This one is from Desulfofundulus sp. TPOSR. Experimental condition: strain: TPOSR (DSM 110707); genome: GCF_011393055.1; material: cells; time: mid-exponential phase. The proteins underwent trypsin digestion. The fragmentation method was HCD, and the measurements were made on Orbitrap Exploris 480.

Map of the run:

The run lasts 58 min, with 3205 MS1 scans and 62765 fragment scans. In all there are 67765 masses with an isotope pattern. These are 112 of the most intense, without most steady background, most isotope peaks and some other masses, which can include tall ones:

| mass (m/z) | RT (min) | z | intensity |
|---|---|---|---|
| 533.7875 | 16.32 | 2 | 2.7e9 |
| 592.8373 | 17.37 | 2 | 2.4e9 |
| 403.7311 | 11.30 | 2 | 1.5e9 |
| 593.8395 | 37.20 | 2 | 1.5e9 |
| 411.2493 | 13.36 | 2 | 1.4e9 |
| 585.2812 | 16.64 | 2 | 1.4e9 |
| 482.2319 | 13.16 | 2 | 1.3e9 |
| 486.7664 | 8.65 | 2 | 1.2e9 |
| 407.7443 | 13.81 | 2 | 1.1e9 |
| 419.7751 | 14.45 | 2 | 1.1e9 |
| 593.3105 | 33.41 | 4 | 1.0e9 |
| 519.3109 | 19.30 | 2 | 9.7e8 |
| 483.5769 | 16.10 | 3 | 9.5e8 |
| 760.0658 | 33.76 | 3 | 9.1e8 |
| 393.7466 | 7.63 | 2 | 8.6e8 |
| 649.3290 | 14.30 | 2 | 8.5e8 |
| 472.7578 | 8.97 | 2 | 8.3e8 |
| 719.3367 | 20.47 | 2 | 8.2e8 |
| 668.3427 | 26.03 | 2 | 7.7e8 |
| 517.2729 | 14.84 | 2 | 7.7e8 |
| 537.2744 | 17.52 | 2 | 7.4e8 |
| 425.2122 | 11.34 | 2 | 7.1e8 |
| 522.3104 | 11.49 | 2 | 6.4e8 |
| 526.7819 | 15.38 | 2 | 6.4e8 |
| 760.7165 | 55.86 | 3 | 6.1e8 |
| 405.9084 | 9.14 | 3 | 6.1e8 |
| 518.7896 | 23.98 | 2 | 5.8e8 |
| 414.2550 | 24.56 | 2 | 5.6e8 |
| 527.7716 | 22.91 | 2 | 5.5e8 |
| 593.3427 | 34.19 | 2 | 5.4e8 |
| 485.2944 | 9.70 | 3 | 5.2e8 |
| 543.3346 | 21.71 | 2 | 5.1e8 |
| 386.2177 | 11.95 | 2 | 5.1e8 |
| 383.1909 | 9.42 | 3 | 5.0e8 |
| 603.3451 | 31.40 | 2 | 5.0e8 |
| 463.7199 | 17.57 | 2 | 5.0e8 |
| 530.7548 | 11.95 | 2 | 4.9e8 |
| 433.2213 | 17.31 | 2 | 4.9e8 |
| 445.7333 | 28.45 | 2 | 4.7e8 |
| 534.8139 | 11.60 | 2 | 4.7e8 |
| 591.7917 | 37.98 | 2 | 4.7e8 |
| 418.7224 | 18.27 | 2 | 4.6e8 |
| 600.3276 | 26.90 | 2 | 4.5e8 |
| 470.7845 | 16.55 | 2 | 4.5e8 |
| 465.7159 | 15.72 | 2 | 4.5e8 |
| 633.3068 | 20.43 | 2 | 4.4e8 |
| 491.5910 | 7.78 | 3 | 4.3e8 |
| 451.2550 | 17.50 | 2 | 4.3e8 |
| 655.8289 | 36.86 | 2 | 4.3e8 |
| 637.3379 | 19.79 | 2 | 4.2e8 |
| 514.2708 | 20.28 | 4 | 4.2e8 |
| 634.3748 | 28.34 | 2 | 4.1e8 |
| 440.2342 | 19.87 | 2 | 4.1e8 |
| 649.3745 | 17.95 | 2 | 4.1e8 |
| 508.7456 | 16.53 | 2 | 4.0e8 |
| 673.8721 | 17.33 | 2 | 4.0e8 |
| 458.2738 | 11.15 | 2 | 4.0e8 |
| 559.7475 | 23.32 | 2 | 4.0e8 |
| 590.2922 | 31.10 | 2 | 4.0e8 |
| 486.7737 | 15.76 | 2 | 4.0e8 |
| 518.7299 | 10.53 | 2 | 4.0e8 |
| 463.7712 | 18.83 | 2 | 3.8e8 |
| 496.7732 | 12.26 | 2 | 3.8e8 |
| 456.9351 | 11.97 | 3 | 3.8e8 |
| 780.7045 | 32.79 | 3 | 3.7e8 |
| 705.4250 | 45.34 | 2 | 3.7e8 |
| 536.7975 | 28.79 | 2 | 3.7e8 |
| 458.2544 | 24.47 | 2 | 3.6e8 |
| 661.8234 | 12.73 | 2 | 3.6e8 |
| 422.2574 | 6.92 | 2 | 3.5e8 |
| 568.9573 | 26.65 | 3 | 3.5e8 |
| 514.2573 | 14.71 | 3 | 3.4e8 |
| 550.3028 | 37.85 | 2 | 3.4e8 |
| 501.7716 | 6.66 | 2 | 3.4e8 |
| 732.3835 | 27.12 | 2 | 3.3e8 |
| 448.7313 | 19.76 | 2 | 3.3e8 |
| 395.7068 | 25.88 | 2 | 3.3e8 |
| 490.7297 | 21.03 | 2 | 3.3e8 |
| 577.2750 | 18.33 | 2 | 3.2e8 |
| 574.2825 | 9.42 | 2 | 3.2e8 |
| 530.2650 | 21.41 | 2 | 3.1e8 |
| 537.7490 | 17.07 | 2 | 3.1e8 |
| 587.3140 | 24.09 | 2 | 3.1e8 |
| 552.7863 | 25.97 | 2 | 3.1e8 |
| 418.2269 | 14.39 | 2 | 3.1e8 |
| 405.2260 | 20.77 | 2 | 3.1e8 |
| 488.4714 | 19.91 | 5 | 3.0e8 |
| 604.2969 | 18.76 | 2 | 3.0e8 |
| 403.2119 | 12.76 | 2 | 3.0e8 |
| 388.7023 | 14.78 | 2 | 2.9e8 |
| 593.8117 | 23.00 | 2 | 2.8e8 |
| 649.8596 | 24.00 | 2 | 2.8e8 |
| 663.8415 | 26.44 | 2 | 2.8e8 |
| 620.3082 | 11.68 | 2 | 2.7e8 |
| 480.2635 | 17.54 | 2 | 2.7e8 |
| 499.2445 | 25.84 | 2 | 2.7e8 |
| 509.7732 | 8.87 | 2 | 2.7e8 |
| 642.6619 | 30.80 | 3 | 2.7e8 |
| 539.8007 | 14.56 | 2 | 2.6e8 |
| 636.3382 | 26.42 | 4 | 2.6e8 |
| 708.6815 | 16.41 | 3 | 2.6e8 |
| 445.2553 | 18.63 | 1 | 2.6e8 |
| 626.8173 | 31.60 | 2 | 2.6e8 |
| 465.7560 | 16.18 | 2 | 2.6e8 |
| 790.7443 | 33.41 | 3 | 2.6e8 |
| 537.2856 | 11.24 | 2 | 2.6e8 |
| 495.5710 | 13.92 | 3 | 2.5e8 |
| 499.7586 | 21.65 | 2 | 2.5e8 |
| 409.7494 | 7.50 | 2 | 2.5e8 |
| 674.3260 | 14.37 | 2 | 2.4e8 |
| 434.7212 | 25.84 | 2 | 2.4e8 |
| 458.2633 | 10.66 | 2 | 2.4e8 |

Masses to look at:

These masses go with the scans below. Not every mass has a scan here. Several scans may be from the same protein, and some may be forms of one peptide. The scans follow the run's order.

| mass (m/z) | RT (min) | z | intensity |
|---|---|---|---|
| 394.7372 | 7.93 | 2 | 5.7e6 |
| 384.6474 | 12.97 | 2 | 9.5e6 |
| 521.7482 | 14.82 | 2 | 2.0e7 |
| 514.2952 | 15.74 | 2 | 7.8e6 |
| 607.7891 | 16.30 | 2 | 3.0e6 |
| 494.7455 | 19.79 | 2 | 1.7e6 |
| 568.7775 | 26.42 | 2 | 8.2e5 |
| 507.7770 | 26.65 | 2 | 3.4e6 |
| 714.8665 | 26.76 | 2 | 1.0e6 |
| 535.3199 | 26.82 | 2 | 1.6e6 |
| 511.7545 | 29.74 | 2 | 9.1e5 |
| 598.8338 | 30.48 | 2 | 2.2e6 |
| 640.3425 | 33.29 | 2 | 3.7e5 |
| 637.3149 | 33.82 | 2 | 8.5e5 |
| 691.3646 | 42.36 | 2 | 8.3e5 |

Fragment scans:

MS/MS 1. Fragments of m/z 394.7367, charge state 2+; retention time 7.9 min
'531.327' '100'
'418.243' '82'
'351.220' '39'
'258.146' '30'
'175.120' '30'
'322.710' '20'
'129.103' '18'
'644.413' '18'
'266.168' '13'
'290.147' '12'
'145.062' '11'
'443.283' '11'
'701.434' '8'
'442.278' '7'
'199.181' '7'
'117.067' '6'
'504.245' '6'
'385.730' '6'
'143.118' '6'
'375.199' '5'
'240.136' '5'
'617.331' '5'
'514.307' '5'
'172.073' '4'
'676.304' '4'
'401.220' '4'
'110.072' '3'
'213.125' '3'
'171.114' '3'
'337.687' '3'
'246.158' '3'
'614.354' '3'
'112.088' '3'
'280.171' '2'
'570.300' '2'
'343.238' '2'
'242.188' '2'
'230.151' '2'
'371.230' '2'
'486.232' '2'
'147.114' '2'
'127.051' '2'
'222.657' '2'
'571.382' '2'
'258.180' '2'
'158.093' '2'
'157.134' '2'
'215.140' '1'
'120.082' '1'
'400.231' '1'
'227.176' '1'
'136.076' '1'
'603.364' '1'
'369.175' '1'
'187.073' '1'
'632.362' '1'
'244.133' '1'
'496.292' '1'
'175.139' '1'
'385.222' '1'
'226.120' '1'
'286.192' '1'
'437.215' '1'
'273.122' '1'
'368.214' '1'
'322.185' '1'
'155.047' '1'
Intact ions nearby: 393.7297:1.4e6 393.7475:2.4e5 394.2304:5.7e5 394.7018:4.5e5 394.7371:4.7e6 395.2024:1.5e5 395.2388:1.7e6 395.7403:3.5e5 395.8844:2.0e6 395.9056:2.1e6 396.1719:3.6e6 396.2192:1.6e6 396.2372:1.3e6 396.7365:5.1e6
Annotation: {"y1": 175.120, "y2": 290.147, "y3": 418.243, "y4": 531.327, "y4^2": 266.168, "y5": 644.413, "y5^2": 322.710, "y6": 701.434, "y6^2": 351.220, "b2": 145.062, "b3": 258.146, "b4": 371.230, "b6": 614.354, "y1-NH3": 158.093, "y2-NH3": 273.122, "y3-H2O": 400.231, "y3-NH3": 401.220, "b2-H2O": 127.051, "b3-H2O": 240.136, "a2": 117.067, "a3": 230.151, "a4": 343.238, "p-H2O^2": 385.730, "int. GL-CO": 143.118, "int. GL": 171.114, "int. LI-CO": 199.181, "int. LI": 227.176, "int. IK": 242.188, "immonium R-NH3": 112.088}
Suggested sequence: SGLIKDR
Confidence in the match: 0.99
From: Precorrin-8X methylmutase /cobalt-precorrin 8 methylmutase (SAMN02745219_00947, A0A1M6DKG9, Desulfofundulus thermosubterraneus)

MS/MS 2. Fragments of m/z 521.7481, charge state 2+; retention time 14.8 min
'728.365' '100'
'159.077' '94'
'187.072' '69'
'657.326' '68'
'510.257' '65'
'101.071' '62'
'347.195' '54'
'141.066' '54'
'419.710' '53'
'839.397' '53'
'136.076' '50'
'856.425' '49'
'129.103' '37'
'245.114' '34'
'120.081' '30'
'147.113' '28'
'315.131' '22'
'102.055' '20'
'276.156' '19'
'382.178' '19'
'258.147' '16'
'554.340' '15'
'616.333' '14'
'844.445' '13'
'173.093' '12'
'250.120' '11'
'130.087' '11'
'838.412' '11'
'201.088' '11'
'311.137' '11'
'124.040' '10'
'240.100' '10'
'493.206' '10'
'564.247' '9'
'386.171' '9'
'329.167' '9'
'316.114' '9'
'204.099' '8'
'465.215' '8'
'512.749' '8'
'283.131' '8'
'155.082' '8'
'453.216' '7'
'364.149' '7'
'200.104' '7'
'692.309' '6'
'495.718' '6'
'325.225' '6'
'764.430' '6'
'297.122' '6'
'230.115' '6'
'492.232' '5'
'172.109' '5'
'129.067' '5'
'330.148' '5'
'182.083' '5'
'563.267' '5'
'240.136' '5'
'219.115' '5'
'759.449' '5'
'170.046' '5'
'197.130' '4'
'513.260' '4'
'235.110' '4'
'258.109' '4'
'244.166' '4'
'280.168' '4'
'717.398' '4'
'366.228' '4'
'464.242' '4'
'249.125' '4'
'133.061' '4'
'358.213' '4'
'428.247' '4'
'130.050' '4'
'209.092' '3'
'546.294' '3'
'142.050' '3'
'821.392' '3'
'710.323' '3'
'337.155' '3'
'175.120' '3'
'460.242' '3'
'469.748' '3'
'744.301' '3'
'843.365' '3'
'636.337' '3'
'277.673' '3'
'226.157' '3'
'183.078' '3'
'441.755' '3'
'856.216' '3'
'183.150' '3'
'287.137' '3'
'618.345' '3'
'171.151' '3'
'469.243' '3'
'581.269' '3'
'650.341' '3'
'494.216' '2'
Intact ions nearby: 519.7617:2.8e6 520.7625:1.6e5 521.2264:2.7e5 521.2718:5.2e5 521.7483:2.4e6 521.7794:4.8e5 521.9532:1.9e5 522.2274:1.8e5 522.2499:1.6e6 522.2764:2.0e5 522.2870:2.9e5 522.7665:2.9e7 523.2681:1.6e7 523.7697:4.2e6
Annotation: {"y1": 147.113, "y2": 276.156, "y3": 347.195, "y4": 510.257, "y5": 657.326, "y5^2": 329.167, "y6": 728.365, "y7": 856.425, "b2": 187.072, "b3": 315.131, "b4": 386.171, "y1-H2O": 129.103, "y1-NH3": 130.087, "y2-H2O": 258.147, "y7-H2O": 838.412, "y7-NH3": 839.397, "y7-H2O^2": 419.710, "b3-H2O": 297.122, "a2": 159.077, "a3": 287.137, "int. QA-CO": 172.109, "int. AE-CO": 173.093, "int. AE-H2O": 183.078, "int. QA": 200.104, "int. AE": 201.088, "int. AF": 219.115, "int. EQ-CO": 230.115, "int. YA": 235.110, "int. EQ-H2O": 240.100, "int. EQ": 258.109, "int. YAE": 364.149, "int. AFY": 382.178, "int. AFYA": 453.216, "immonium Q": 101.071, "immonium E": 102.055, "immonium F": 120.081, "immonium Y": 136.076}
Suggested sequence: GEQAFYAEK
Confidence in the match: 0.99
From: CxxC-x17-CxxC domain-containing protein (SAMN02745219_00376, A0A1M6BB84, Desulfofundulus thermosubterraneus)

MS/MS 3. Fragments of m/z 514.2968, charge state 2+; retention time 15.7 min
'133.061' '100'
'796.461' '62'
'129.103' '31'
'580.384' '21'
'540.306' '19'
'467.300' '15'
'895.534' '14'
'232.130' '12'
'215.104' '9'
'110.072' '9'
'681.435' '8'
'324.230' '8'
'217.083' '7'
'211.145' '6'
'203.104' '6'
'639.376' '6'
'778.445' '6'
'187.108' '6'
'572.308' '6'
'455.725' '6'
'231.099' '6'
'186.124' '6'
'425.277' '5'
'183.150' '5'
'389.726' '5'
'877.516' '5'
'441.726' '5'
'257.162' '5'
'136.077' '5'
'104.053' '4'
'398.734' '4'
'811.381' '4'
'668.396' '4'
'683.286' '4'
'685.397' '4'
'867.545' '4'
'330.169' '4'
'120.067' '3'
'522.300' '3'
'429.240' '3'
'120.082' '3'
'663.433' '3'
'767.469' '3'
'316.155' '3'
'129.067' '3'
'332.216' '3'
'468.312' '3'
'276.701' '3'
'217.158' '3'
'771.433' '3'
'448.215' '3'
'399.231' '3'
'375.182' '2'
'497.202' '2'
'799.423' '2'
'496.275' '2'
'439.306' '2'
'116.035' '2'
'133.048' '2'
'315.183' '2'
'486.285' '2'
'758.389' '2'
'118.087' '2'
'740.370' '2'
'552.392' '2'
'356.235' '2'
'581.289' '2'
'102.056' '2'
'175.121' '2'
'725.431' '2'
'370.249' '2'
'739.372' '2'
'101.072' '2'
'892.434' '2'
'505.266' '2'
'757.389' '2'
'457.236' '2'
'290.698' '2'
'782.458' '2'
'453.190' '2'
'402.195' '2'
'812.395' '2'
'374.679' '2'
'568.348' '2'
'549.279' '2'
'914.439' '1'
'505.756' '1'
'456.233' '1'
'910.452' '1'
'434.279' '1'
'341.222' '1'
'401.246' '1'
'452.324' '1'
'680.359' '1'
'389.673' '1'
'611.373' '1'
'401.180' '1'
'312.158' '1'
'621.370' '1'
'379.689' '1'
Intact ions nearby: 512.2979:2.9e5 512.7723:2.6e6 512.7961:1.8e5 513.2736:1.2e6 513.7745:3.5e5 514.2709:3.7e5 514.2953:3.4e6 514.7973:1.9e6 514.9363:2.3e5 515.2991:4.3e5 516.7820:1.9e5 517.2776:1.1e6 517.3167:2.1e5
Annotation: {"y1": 133.061, "y2": 232.130, "y7": 771.433, "b2": 129.067, "b3": 257.162, "b5": 467.300, "b6": 580.384, "b6^2": 290.698, "b7": 681.435, "b7^2": 341.222, "b8": 796.461, "b8^2": 398.734, "b9": 895.534, "y1-NH3": 116.035, "y2-NH3": 215.104, "b7-H2O": 663.433, "b7-H2O^2": 332.216, "b8-H2O": 778.445, "b8-H2O^2": 389.726, "b9-H2O": 877.516, "a2": 101.072, "a5": 439.306, "a6": 552.392, "int. PI-CO": 183.150, "int. GK": 186.124, "int. PI": 211.145, "int. TD": 217.083, "int. LTD-H2O": 312.158, "int. TDV": 316.155, "int. PIL": 324.230, "int. LTD": 330.169, "int. PILT": 425.277, "int. LTDV": 429.240, "int. KPIL": 452.324, "int. PILTD": 540.306, "int. PILTDV": 639.376}
Suggested sequence: AGKPILTDVN
Confidence in the match: 0.99
From: Precorrin-8X methylmutase /cobalt-precorrin 8 methylmutase (SAMN02745219_00947, A0A1M6DKG9, Desulfofundulus thermosubterraneus)

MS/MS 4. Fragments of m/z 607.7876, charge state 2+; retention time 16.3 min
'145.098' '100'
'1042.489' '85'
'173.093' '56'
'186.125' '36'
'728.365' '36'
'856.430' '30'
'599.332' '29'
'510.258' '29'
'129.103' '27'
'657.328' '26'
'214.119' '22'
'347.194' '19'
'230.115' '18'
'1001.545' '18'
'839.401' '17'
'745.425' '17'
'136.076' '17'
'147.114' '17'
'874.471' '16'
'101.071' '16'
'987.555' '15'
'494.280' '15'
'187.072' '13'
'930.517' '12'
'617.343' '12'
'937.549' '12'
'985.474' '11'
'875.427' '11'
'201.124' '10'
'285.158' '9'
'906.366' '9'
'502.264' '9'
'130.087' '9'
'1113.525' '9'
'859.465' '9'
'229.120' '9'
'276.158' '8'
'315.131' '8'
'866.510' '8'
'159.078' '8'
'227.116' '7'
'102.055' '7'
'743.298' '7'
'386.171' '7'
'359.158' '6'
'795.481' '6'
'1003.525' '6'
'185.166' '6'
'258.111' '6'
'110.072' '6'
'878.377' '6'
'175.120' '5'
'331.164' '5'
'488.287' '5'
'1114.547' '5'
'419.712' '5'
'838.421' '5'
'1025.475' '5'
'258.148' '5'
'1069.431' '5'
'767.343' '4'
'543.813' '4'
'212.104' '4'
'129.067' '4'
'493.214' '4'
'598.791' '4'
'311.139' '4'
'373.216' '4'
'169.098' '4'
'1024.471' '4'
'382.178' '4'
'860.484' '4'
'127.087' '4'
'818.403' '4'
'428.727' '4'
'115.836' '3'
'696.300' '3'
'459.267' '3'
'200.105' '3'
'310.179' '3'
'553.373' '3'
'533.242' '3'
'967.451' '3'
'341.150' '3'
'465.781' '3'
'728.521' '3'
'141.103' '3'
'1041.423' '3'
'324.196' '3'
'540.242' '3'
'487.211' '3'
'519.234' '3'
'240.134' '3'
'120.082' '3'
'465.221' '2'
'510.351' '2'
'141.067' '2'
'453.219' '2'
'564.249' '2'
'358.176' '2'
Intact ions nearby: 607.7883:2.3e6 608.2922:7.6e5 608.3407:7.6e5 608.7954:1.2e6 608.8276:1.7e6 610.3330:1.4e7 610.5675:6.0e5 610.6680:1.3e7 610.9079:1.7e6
Compared with scan 2, this peptide measures about 172.08 Da heavier. The peaks in common include scan 2's y1, y2, y3, y4, y5, y6 and y7. Shifted by that mass: scan 2's b2 to 359.158 (b4 here).
Annotation: {"y1": 147.114, "y2": 276.158, "y3": 347.194, "y4": 510.258, "y5": 657.328, "y6": 728.365, "y7": 856.430, "y8": 985.474, "y9": 1042.489, "y10": 1113.525, "b2": 173.093, "b3": 230.115, "b4": 359.158, "y1-H2O": 129.103, "y1-NH3": 130.087, "y2-H2O": 258.148, "y7-H2O": 838.421, "y7-NH3": 839.401, "y7-H2O^2": 419.712, "y8-H2O": 967.451, "y9-H2O": 1024.471, "b3-H2O": 212.104, "b4-H2O": 341.150, "b6-H2O": 540.242, "a2": 145.098, "a4": 331.164, "p-H2O^2": 598.791, "int. AG": 129.067, "int. GE-CO": 159.078, "int. GE": 187.072, "int. QA": 200.105, "int. EQ": 258.111, "int. FY": 311.139, "int. GEQ": 315.131, "int. AFY": 382.178, "int. AGEQ": 386.171, "int. AFYA": 453.219, "immonium Q": 101.071, "immonium E": 102.055, "immonium F": 120.082, "immonium Y": 136.076, "y9-H2O isotope": 1025.475}
Suggested sequence: TAGEQAFYAEK
Confidence in the match: 0.90
From: CxxC-x17-CxxC domain-containing protein (SAMN02745219_00376, A0A1M6BB84, Desulfofundulus thermosubterraneus)

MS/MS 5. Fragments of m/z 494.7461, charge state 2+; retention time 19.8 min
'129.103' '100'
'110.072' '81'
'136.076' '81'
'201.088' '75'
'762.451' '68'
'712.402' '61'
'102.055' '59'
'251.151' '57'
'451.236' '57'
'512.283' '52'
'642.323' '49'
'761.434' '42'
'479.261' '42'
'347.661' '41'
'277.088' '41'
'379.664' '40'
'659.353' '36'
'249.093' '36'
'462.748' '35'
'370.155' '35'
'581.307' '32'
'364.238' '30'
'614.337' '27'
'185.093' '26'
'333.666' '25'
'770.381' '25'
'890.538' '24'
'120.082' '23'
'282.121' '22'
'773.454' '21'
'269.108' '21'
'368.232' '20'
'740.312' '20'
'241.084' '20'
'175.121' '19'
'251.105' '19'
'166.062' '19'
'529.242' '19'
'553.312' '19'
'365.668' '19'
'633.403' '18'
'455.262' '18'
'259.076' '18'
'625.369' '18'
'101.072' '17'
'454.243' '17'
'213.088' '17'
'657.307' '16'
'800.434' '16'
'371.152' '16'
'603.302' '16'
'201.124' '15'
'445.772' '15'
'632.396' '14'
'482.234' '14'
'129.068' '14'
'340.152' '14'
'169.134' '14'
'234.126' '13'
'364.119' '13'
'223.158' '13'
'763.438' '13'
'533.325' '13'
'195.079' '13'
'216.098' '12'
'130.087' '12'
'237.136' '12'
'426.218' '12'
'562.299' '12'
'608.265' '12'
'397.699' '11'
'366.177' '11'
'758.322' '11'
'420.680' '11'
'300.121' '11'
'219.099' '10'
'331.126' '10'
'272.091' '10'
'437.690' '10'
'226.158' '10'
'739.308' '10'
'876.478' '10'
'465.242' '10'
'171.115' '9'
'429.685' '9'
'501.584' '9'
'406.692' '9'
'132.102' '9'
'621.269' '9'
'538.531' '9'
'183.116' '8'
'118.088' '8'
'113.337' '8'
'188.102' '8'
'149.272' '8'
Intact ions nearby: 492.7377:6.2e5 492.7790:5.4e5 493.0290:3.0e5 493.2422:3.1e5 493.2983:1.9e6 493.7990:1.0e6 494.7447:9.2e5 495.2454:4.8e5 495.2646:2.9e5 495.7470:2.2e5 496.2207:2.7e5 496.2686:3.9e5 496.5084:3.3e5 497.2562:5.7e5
Annotation: {"y1": 132.102, "y3": 368.232, "y4": 455.262, "y5": 512.283, "y6": 625.369, "y7": 712.402, "b2": 277.088, "b3": 364.119, "b7": 758.322, "b7^2": 379.664, "b2-CH4SO": 213.088, "b2-H2O": 259.076, "b3-CH4SO": 300.121, "b7-H2O": 740.312, "a2": 249.093, "p-CH4SO^2": 462.748, "immonium E": 102.055, "immonium H": 110.072}
Suggested sequence: M[Oxidation]ESLGSHVL
Confidence in the match: 0.99
From: Regulatory protein, gntR family (SAMN02745219_02865, A0A1M6KF79, Desulfofundulus thermosubterraneus)

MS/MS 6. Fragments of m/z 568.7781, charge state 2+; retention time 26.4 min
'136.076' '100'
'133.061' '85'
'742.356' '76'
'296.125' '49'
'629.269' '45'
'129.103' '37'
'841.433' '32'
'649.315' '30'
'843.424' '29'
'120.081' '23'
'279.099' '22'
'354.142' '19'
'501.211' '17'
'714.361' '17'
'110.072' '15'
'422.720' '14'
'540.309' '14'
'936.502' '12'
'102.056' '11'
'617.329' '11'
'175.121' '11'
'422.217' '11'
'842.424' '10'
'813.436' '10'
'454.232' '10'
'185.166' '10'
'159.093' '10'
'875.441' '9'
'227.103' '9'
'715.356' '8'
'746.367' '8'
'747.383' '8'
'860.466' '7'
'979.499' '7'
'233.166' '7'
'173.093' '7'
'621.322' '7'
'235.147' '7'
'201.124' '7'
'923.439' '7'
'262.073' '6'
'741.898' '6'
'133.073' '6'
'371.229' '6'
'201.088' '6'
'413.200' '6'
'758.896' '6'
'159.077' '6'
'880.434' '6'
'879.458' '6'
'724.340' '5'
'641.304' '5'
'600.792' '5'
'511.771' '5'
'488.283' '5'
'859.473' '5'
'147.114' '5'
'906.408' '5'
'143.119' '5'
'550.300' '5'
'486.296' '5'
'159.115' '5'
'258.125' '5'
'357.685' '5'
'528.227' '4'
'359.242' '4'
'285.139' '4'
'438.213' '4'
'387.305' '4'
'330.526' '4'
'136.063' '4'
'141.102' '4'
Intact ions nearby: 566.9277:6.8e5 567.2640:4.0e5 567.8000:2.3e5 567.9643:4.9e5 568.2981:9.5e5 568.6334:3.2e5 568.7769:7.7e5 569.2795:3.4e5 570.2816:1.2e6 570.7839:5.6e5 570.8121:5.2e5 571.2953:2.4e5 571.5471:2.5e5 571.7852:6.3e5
Annotation: {"y1": 133.061, "y2": 296.125, "b3": 354.142, "b4": 501.211, "b5": 629.269, "b6": 742.356, "y2-NH3": 279.099, "b6-H2O": 724.340, "a6": 714.361, "immonium H": 110.072, "immonium F": 120.081, "immonium Y": 136.076}
Suggested sequence: TDHFQLVYN
Confidence in the match: 0.99
From: Pilus assembly protein CpaE (SAMN02745219_02300, A0A1M6IE79, Desulfofundulus thermosubterraneus)

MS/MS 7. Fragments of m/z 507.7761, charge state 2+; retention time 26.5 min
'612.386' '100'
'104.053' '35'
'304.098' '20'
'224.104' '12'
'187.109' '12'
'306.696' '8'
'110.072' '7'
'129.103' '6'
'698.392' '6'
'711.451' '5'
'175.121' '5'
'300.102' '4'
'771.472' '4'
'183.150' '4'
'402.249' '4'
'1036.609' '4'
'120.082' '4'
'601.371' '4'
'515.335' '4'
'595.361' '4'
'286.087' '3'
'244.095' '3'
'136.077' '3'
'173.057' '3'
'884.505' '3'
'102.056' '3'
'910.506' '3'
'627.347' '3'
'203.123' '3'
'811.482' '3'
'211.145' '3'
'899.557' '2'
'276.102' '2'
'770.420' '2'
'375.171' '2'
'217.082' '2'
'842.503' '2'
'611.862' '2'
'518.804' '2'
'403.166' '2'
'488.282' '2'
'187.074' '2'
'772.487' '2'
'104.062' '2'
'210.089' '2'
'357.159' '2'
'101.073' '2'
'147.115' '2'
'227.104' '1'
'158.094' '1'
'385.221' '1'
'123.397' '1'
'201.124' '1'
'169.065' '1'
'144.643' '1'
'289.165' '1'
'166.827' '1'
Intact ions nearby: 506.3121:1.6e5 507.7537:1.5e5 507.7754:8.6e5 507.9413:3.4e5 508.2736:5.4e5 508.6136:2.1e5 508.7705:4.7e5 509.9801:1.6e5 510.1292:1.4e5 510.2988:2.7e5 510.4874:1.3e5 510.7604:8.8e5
Annotation: {"y1": 175.121, "y2": 289.165, "y3": 402.249, "y4": 515.335, "y5": 612.386, "y5^2": 306.696, "y6": 711.451, "y7": 842.503, "b2": 173.057, "b3": 304.098, "b4": 403.166, "y1-NH3": 158.094, "y3-NH3": 385.221, "y5-NH3": 595.361, "b3-H2O": 286.087, "a3": 276.102, "a4": 375.171, "int. PI-CO": 183.150, "int. PI": 211.145, "immonium M": 104.053}
Suggested sequence: GDMVPILNR
Confidence in the match: 0.99
From: Acetyl-CoA synthase (SAMN02745219_00984, A0A1M6DNG1, Desulfofundulus thermosubterraneus)

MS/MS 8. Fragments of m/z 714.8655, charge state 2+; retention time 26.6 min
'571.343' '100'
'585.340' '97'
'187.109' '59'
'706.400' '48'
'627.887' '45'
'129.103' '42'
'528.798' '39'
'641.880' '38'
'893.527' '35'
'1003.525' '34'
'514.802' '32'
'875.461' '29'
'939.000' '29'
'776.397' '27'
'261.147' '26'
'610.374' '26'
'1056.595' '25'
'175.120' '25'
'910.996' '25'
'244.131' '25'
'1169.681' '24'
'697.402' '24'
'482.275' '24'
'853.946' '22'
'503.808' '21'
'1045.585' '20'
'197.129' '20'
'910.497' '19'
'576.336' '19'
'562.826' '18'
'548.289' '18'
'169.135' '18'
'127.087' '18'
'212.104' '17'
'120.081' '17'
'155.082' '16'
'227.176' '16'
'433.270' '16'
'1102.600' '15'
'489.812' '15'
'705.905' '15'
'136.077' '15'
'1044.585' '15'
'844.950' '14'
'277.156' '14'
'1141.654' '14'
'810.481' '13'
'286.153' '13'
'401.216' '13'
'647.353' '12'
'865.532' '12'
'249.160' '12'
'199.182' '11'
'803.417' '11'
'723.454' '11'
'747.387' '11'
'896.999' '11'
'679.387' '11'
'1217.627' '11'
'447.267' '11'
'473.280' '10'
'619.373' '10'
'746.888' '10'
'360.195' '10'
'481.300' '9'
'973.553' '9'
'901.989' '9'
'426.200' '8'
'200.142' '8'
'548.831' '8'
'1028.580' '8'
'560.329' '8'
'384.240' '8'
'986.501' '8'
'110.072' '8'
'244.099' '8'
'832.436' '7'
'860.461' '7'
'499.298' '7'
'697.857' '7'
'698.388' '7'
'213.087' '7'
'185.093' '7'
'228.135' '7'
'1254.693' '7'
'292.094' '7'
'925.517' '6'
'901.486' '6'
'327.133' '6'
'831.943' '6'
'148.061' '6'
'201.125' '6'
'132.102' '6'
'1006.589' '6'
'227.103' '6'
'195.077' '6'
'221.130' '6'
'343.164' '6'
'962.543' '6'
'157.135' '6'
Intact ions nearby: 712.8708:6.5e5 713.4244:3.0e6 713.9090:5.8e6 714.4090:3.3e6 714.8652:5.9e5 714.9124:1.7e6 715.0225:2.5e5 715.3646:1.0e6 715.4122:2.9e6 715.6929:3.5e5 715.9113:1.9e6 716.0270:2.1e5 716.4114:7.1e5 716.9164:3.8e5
Annotation: {"y1": 175.120, "y3": 401.216, "y4": 548.289, "y5": 647.353, "y6": 776.397, "y7": 875.461, "y8": 1003.525, "y9": 1102.600, "y10": 1217.627, "b2": 212.104, "b3": 327.133, "b4": 426.200, "y2-H2O": 286.153, "y8-NH3": 986.501, "b2-NH3": 195.077, "immonium F": 120.081}
Suggested sequence: NPDVQVEVFPER
Confidence in the match: 0.99
From: Molybdopterin-synthase adenylyltransferase MoeB (moeB, A0A6N7ILA3, Desulfofundulus thermobenzoicus)

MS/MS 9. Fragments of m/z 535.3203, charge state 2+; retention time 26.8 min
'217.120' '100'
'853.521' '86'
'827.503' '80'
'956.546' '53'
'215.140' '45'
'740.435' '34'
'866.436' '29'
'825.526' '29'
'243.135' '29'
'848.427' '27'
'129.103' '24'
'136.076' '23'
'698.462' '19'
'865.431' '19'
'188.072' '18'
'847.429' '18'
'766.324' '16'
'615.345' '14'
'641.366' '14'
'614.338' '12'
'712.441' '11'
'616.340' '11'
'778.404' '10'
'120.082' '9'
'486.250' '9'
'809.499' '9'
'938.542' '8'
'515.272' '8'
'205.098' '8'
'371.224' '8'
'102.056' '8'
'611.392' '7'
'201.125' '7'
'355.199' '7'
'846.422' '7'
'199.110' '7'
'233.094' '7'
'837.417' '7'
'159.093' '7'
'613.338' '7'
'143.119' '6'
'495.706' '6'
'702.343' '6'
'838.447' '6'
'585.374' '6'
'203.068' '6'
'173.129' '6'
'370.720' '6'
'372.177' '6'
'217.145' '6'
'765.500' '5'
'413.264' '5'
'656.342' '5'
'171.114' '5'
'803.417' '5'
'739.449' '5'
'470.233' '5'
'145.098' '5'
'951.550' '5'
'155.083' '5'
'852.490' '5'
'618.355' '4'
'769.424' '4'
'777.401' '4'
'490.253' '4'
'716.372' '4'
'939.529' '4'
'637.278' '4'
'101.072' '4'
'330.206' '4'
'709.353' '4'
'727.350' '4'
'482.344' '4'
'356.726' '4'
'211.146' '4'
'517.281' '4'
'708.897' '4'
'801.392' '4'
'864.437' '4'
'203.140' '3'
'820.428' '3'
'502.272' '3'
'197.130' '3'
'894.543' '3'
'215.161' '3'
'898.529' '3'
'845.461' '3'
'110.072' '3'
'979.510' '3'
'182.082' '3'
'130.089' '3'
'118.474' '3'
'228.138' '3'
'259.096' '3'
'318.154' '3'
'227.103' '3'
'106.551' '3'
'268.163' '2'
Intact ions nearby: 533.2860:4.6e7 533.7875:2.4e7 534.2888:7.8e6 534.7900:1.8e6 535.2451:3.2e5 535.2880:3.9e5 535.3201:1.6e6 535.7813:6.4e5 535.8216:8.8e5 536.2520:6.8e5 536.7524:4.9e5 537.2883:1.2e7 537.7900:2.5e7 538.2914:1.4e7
Annotation: {"y2": 217.120, "y3": 330.206, "y5": 585.374, "y6": 698.462, "y7": 827.503, "y8": 956.546, "b2": 243.135, "b3": 372.177, "b5": 641.366, "b6": 740.435, "b6^2": 370.720, "b7": 853.521, "y1-H2O": 102.056, "y2-H2O": 199.110, "y7-H2O": 809.499, "y8-H2O": 938.542, "y8-NH3": 939.529, "a2": 215.140, "a6": 712.441, "a7": 825.526, "int. LP": 211.146, "int. EE": 259.096, "int. IRVL": 482.344}
Suggested sequence: IEEIRVLPT
Confidence in the match: 0.99
From: Regulatory protein, gntR family (SAMN02745219_02865, A0A1M6KF79, Desulfofundulus thermosubterraneus)

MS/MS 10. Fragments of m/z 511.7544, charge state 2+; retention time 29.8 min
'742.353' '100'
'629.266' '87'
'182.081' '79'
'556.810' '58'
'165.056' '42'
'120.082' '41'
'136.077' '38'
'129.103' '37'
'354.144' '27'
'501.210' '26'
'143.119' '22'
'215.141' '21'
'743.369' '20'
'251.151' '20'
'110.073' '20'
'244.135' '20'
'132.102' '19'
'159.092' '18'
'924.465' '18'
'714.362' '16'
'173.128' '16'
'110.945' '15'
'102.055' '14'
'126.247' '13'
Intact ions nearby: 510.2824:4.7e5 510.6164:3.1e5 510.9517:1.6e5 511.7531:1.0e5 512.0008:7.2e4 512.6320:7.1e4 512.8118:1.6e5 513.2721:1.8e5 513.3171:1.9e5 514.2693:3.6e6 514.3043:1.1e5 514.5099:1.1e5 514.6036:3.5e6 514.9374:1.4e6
Against scan 6, this peptide measures about 114.05 Da lighter. Shared peaks include scan 6's b3, b4, b5 and b6. Shifted by that mass: that scan's y2 to 182.081 (y1 here).
Annotation: {"y1": 182.081, "b3": 354.144, "b4": 501.210, "b5": 629.266, "b6": 742.353, "a6": 714.362, "immonium H": 110.073, "immonium F": 120.082, "immonium Y": 136.077}
Suggested sequence: TDHFQLVY
Confidence in the match: 0.99
From: Pilus assembly protein CpaE (SAMN02745219_02300, A0A1M6IE79, Desulfofundulus thermosubterraneus)

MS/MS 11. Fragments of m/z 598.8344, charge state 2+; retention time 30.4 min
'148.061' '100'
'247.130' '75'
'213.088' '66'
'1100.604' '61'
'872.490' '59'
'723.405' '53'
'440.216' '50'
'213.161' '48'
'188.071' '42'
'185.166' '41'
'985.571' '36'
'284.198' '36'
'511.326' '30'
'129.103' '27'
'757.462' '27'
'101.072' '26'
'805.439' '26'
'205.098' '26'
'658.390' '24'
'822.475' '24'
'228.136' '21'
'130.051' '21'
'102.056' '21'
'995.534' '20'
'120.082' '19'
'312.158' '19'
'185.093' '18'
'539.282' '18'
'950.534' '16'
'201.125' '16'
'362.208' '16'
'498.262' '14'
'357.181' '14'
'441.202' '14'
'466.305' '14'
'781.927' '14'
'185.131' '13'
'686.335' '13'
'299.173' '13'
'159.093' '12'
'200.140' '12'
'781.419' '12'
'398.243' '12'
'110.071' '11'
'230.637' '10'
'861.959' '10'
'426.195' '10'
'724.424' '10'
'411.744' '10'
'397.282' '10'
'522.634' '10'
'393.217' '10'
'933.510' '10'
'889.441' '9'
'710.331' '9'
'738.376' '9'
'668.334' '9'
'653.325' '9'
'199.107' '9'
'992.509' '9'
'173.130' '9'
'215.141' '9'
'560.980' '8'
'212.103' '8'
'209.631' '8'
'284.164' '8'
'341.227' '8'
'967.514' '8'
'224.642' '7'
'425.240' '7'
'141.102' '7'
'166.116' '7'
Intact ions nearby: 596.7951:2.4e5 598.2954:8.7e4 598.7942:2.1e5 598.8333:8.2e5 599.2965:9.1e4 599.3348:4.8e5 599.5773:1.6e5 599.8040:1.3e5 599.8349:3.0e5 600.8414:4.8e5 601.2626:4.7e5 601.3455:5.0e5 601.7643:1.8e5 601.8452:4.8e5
Annotation: {"y1": 148.061, "y2": 247.130, "y6": 686.335, "b2": 213.161, "b3": 284.198, "b4": 397.282, "b5": 511.326, "b7": 723.405, "b8": 822.475, "b9": 950.534, "y1-H2O": 130.051, "y3-H2O": 357.181, "y6-H2O": 668.334, "b9-NH3": 933.510, "a2": 185.166, "int. ALN": 299.173, "int. PDV": 312.158, "int. VALN": 398.243, "int. LNPD": 440.216, "int. PDVQV": 539.282, "immonium Q": 101.072, "immonium E": 102.056}
Suggested sequence: LVALNPDVQVE
Confidence in the match: 0.99
From: Molybdopterin-synthase adenylyltransferase MoeB (moeB, A0A6N7ILA3, Desulfofundulus thermobenzoicus)

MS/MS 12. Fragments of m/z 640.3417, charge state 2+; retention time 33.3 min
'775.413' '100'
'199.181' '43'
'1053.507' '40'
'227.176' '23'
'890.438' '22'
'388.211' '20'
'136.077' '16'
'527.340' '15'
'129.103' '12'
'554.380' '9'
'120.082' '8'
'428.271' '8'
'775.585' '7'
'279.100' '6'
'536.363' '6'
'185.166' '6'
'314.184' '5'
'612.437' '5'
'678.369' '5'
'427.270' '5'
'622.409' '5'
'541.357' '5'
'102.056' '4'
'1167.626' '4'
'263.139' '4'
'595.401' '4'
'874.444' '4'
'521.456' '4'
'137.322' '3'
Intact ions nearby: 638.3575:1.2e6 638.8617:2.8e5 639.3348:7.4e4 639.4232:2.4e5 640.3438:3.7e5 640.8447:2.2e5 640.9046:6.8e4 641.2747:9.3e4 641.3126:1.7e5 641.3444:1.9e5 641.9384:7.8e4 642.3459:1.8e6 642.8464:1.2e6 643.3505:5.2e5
Annotation: {"y6": 775.413, "y6^2": 388.211, "y7": 890.438, "y8": 1053.507, "b2": 227.176, "a2": 199.181, "int. YD": 279.100, "immonium E": 102.056, "immonium F": 120.082, "immonium Y": 136.077}
Suggested sequence: LLYDPEFNIR
Confidence in the match: 0.90
From: Transglycosylase SLT domain-containing protein (GFC01_11050, A0A6N7ITD8, Desulfofundulus thermobenzoicus)

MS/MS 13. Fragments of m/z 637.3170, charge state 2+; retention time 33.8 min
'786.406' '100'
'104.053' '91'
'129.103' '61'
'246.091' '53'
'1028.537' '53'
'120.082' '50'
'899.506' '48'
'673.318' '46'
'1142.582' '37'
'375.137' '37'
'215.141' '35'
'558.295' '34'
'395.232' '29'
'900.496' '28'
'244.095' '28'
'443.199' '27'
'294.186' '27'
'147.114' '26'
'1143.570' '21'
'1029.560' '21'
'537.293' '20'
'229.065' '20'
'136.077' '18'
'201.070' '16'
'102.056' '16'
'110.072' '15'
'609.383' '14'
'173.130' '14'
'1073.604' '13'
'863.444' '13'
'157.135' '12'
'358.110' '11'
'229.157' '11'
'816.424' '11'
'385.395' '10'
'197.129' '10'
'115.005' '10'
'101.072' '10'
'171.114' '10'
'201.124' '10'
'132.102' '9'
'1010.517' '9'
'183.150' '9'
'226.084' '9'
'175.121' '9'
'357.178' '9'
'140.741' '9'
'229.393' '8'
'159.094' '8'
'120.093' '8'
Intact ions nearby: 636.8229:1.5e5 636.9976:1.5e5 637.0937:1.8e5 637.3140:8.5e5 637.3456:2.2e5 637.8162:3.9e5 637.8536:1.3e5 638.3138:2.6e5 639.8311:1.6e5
Annotation: {"y1": 147.114, "y2": 294.186, "y3": 395.232, "y4": 558.295, "y5": 673.318, "y6": 786.406, "y7": 899.506, "y8": 1028.537, "y9": 1142.582, "b2": 246.091, "b3": 375.137, "y1-H2O": 129.103, "y8-H2O": 1010.517, "b2-NH3": 229.065, "b3-NH3": 358.110, "int. NE-H2O": 226.084, "int. NE": 244.095, "int. NEL": 357.178, "immonium E": 102.056, "immonium M": 104.053, "immonium F": 120.082, "immonium Y": 136.077}
Suggested sequence: MNELLDYTFK
Confidence in the match: 0.99
From: Regulatory protein, gntR family (SAMN02745219_02865, A0A1M6KF79, Desulfofundulus thermosubterraneus)

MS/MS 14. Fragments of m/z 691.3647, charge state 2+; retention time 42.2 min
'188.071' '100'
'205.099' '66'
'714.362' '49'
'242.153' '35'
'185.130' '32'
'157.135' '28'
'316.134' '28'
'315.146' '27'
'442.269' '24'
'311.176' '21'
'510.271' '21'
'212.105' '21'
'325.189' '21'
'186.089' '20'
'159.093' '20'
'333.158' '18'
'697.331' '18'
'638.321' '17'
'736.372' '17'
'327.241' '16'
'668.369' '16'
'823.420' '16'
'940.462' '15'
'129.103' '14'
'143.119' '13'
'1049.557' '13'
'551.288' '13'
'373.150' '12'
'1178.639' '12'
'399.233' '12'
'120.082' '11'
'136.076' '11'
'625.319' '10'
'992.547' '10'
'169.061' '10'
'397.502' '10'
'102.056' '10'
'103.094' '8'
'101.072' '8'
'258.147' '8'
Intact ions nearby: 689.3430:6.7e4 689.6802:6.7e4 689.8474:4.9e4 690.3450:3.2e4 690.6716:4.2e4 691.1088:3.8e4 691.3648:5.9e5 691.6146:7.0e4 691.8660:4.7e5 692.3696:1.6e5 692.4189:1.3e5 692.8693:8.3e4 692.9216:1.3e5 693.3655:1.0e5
Annotation: {"y1": 205.099, "y2": 333.158, "y6": 714.362, "y8": 940.462, "b2": 185.130, "b3": 242.153, "b5": 442.269, "b7": 668.369, "b10": 992.547, "y2-H2O": 315.146, "y2-NH3": 316.134, "y3-NH3": 373.150, "y6-NH3": 697.331, "a2": 157.135, "int. GQ": 186.089, "int. PN": 212.105, "int. GLS": 258.147, "int. PNL": 325.189, "int. PNLGQ": 510.271, "int. PEPNL": 551.288, "immonium Q": 101.072, "immonium E": 102.056, "immonium W": 159.093}
Suggested sequence: ALGLSPEPNLGQW
Confidence in the match: 0.99
From: Pilus assembly protein CpaE (SAMN02745219_02300, A0A1M6IE79, Desulfofundulus thermosubterraneus)

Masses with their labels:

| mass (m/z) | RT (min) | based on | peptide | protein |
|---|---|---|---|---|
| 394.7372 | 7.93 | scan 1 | SGLIKDR | Precorrin-8X methylmutase /cobalt-precorrin 8 methylmutase (A0A1M6DKG9) |
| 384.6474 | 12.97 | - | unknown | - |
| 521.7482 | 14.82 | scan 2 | GEQAFYAEK | CxxC-x17-CxxC domain-containing protein (A0A1M6BB84) |
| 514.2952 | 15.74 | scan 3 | AGKPILTDVN | Precorrin-8X methylmutase /cobalt-precorrin 8 methylmutase (A0A1M6DKG9) |
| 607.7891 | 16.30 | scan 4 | TAGEQAFYAEK | CxxC-x17-CxxC domain-containing protein (A0A1M6BB84) |
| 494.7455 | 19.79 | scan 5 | M[Oxidation]ESLGSHVL | Regulatory protein, gntR family (A0A1M6KF79) |
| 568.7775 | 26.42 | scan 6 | TDHFQLVYN | Pilus assembly protein CpaE (A0A1M6IE79) |
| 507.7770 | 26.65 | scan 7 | GDMVPILNR | Acetyl-CoA synthase (A0A1M6DNG1) |
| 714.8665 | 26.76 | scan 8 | NPDVQVEVFPER | moeB |
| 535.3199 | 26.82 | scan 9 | IEEIRVLPT | Regulatory protein, gntR family (A0A1M6KF79) |
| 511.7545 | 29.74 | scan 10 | TDHFQLVY | Pilus assembly protein CpaE (A0A1M6IE79) |
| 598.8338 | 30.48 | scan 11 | LVALNPDVQVE | moeB |
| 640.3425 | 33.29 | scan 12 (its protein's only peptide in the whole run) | LLYDPEFNIR | Transglycosylase SLT domain-containing protein (A0A6N7ITD8) (rests on one peptide) |
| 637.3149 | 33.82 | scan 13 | MNELLDYTFK | Regulatory protein, gntR family (A0A1M6KF79) |
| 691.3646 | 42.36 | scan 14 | ALGLSPEPNLGQW | Pilus assembly protein CpaE (A0A1M6IE79) |

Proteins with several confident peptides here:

- Scans 1 and 3: 2 peptides of Precorrin-8X methylmutase /cobalt-precorrin 8 methylmutase (SAMN02745219_00947, A0A1M6DKG9, Desulfofundulus thermosubterraneus). These scans cover residues 68-77 and 81-87 of its 206 residues.
- Scans 2 and 4: 2 peptides of CxxC-x17-CxxC domain-containing protein (SAMN02745219_00376, A0A1M6BB84, Desulfofundulus thermosubterraneus). These scans cover residues 20-30 of its 100 residues.
- Scans 5, 9 and 13: 3 peptides of Regulatory protein, gntR family (SAMN02745219_02865, A0A1M6KF79, Desulfofundulus thermosubterraneus). These scans cover residues 1-9, 118-127 and 135-143 of its 212 residues.
- Scans 6, 10 and 14: 3 peptides of Pilus assembly protein CpaE (SAMN02745219_02300, A0A1M6IE79, Desulfofundulus thermosubterraneus). These scans cover residues 50-62 and 180-188 of its 249 residues.
- Scans 8 and 11: 2 peptides of Molybdopterin-synthase adenylyltransferase MoeB (moeB, A0A6N7ILA3, Desulfofundulus thermobenzoicus). These scans cover residues 94-109 of its 257 residues.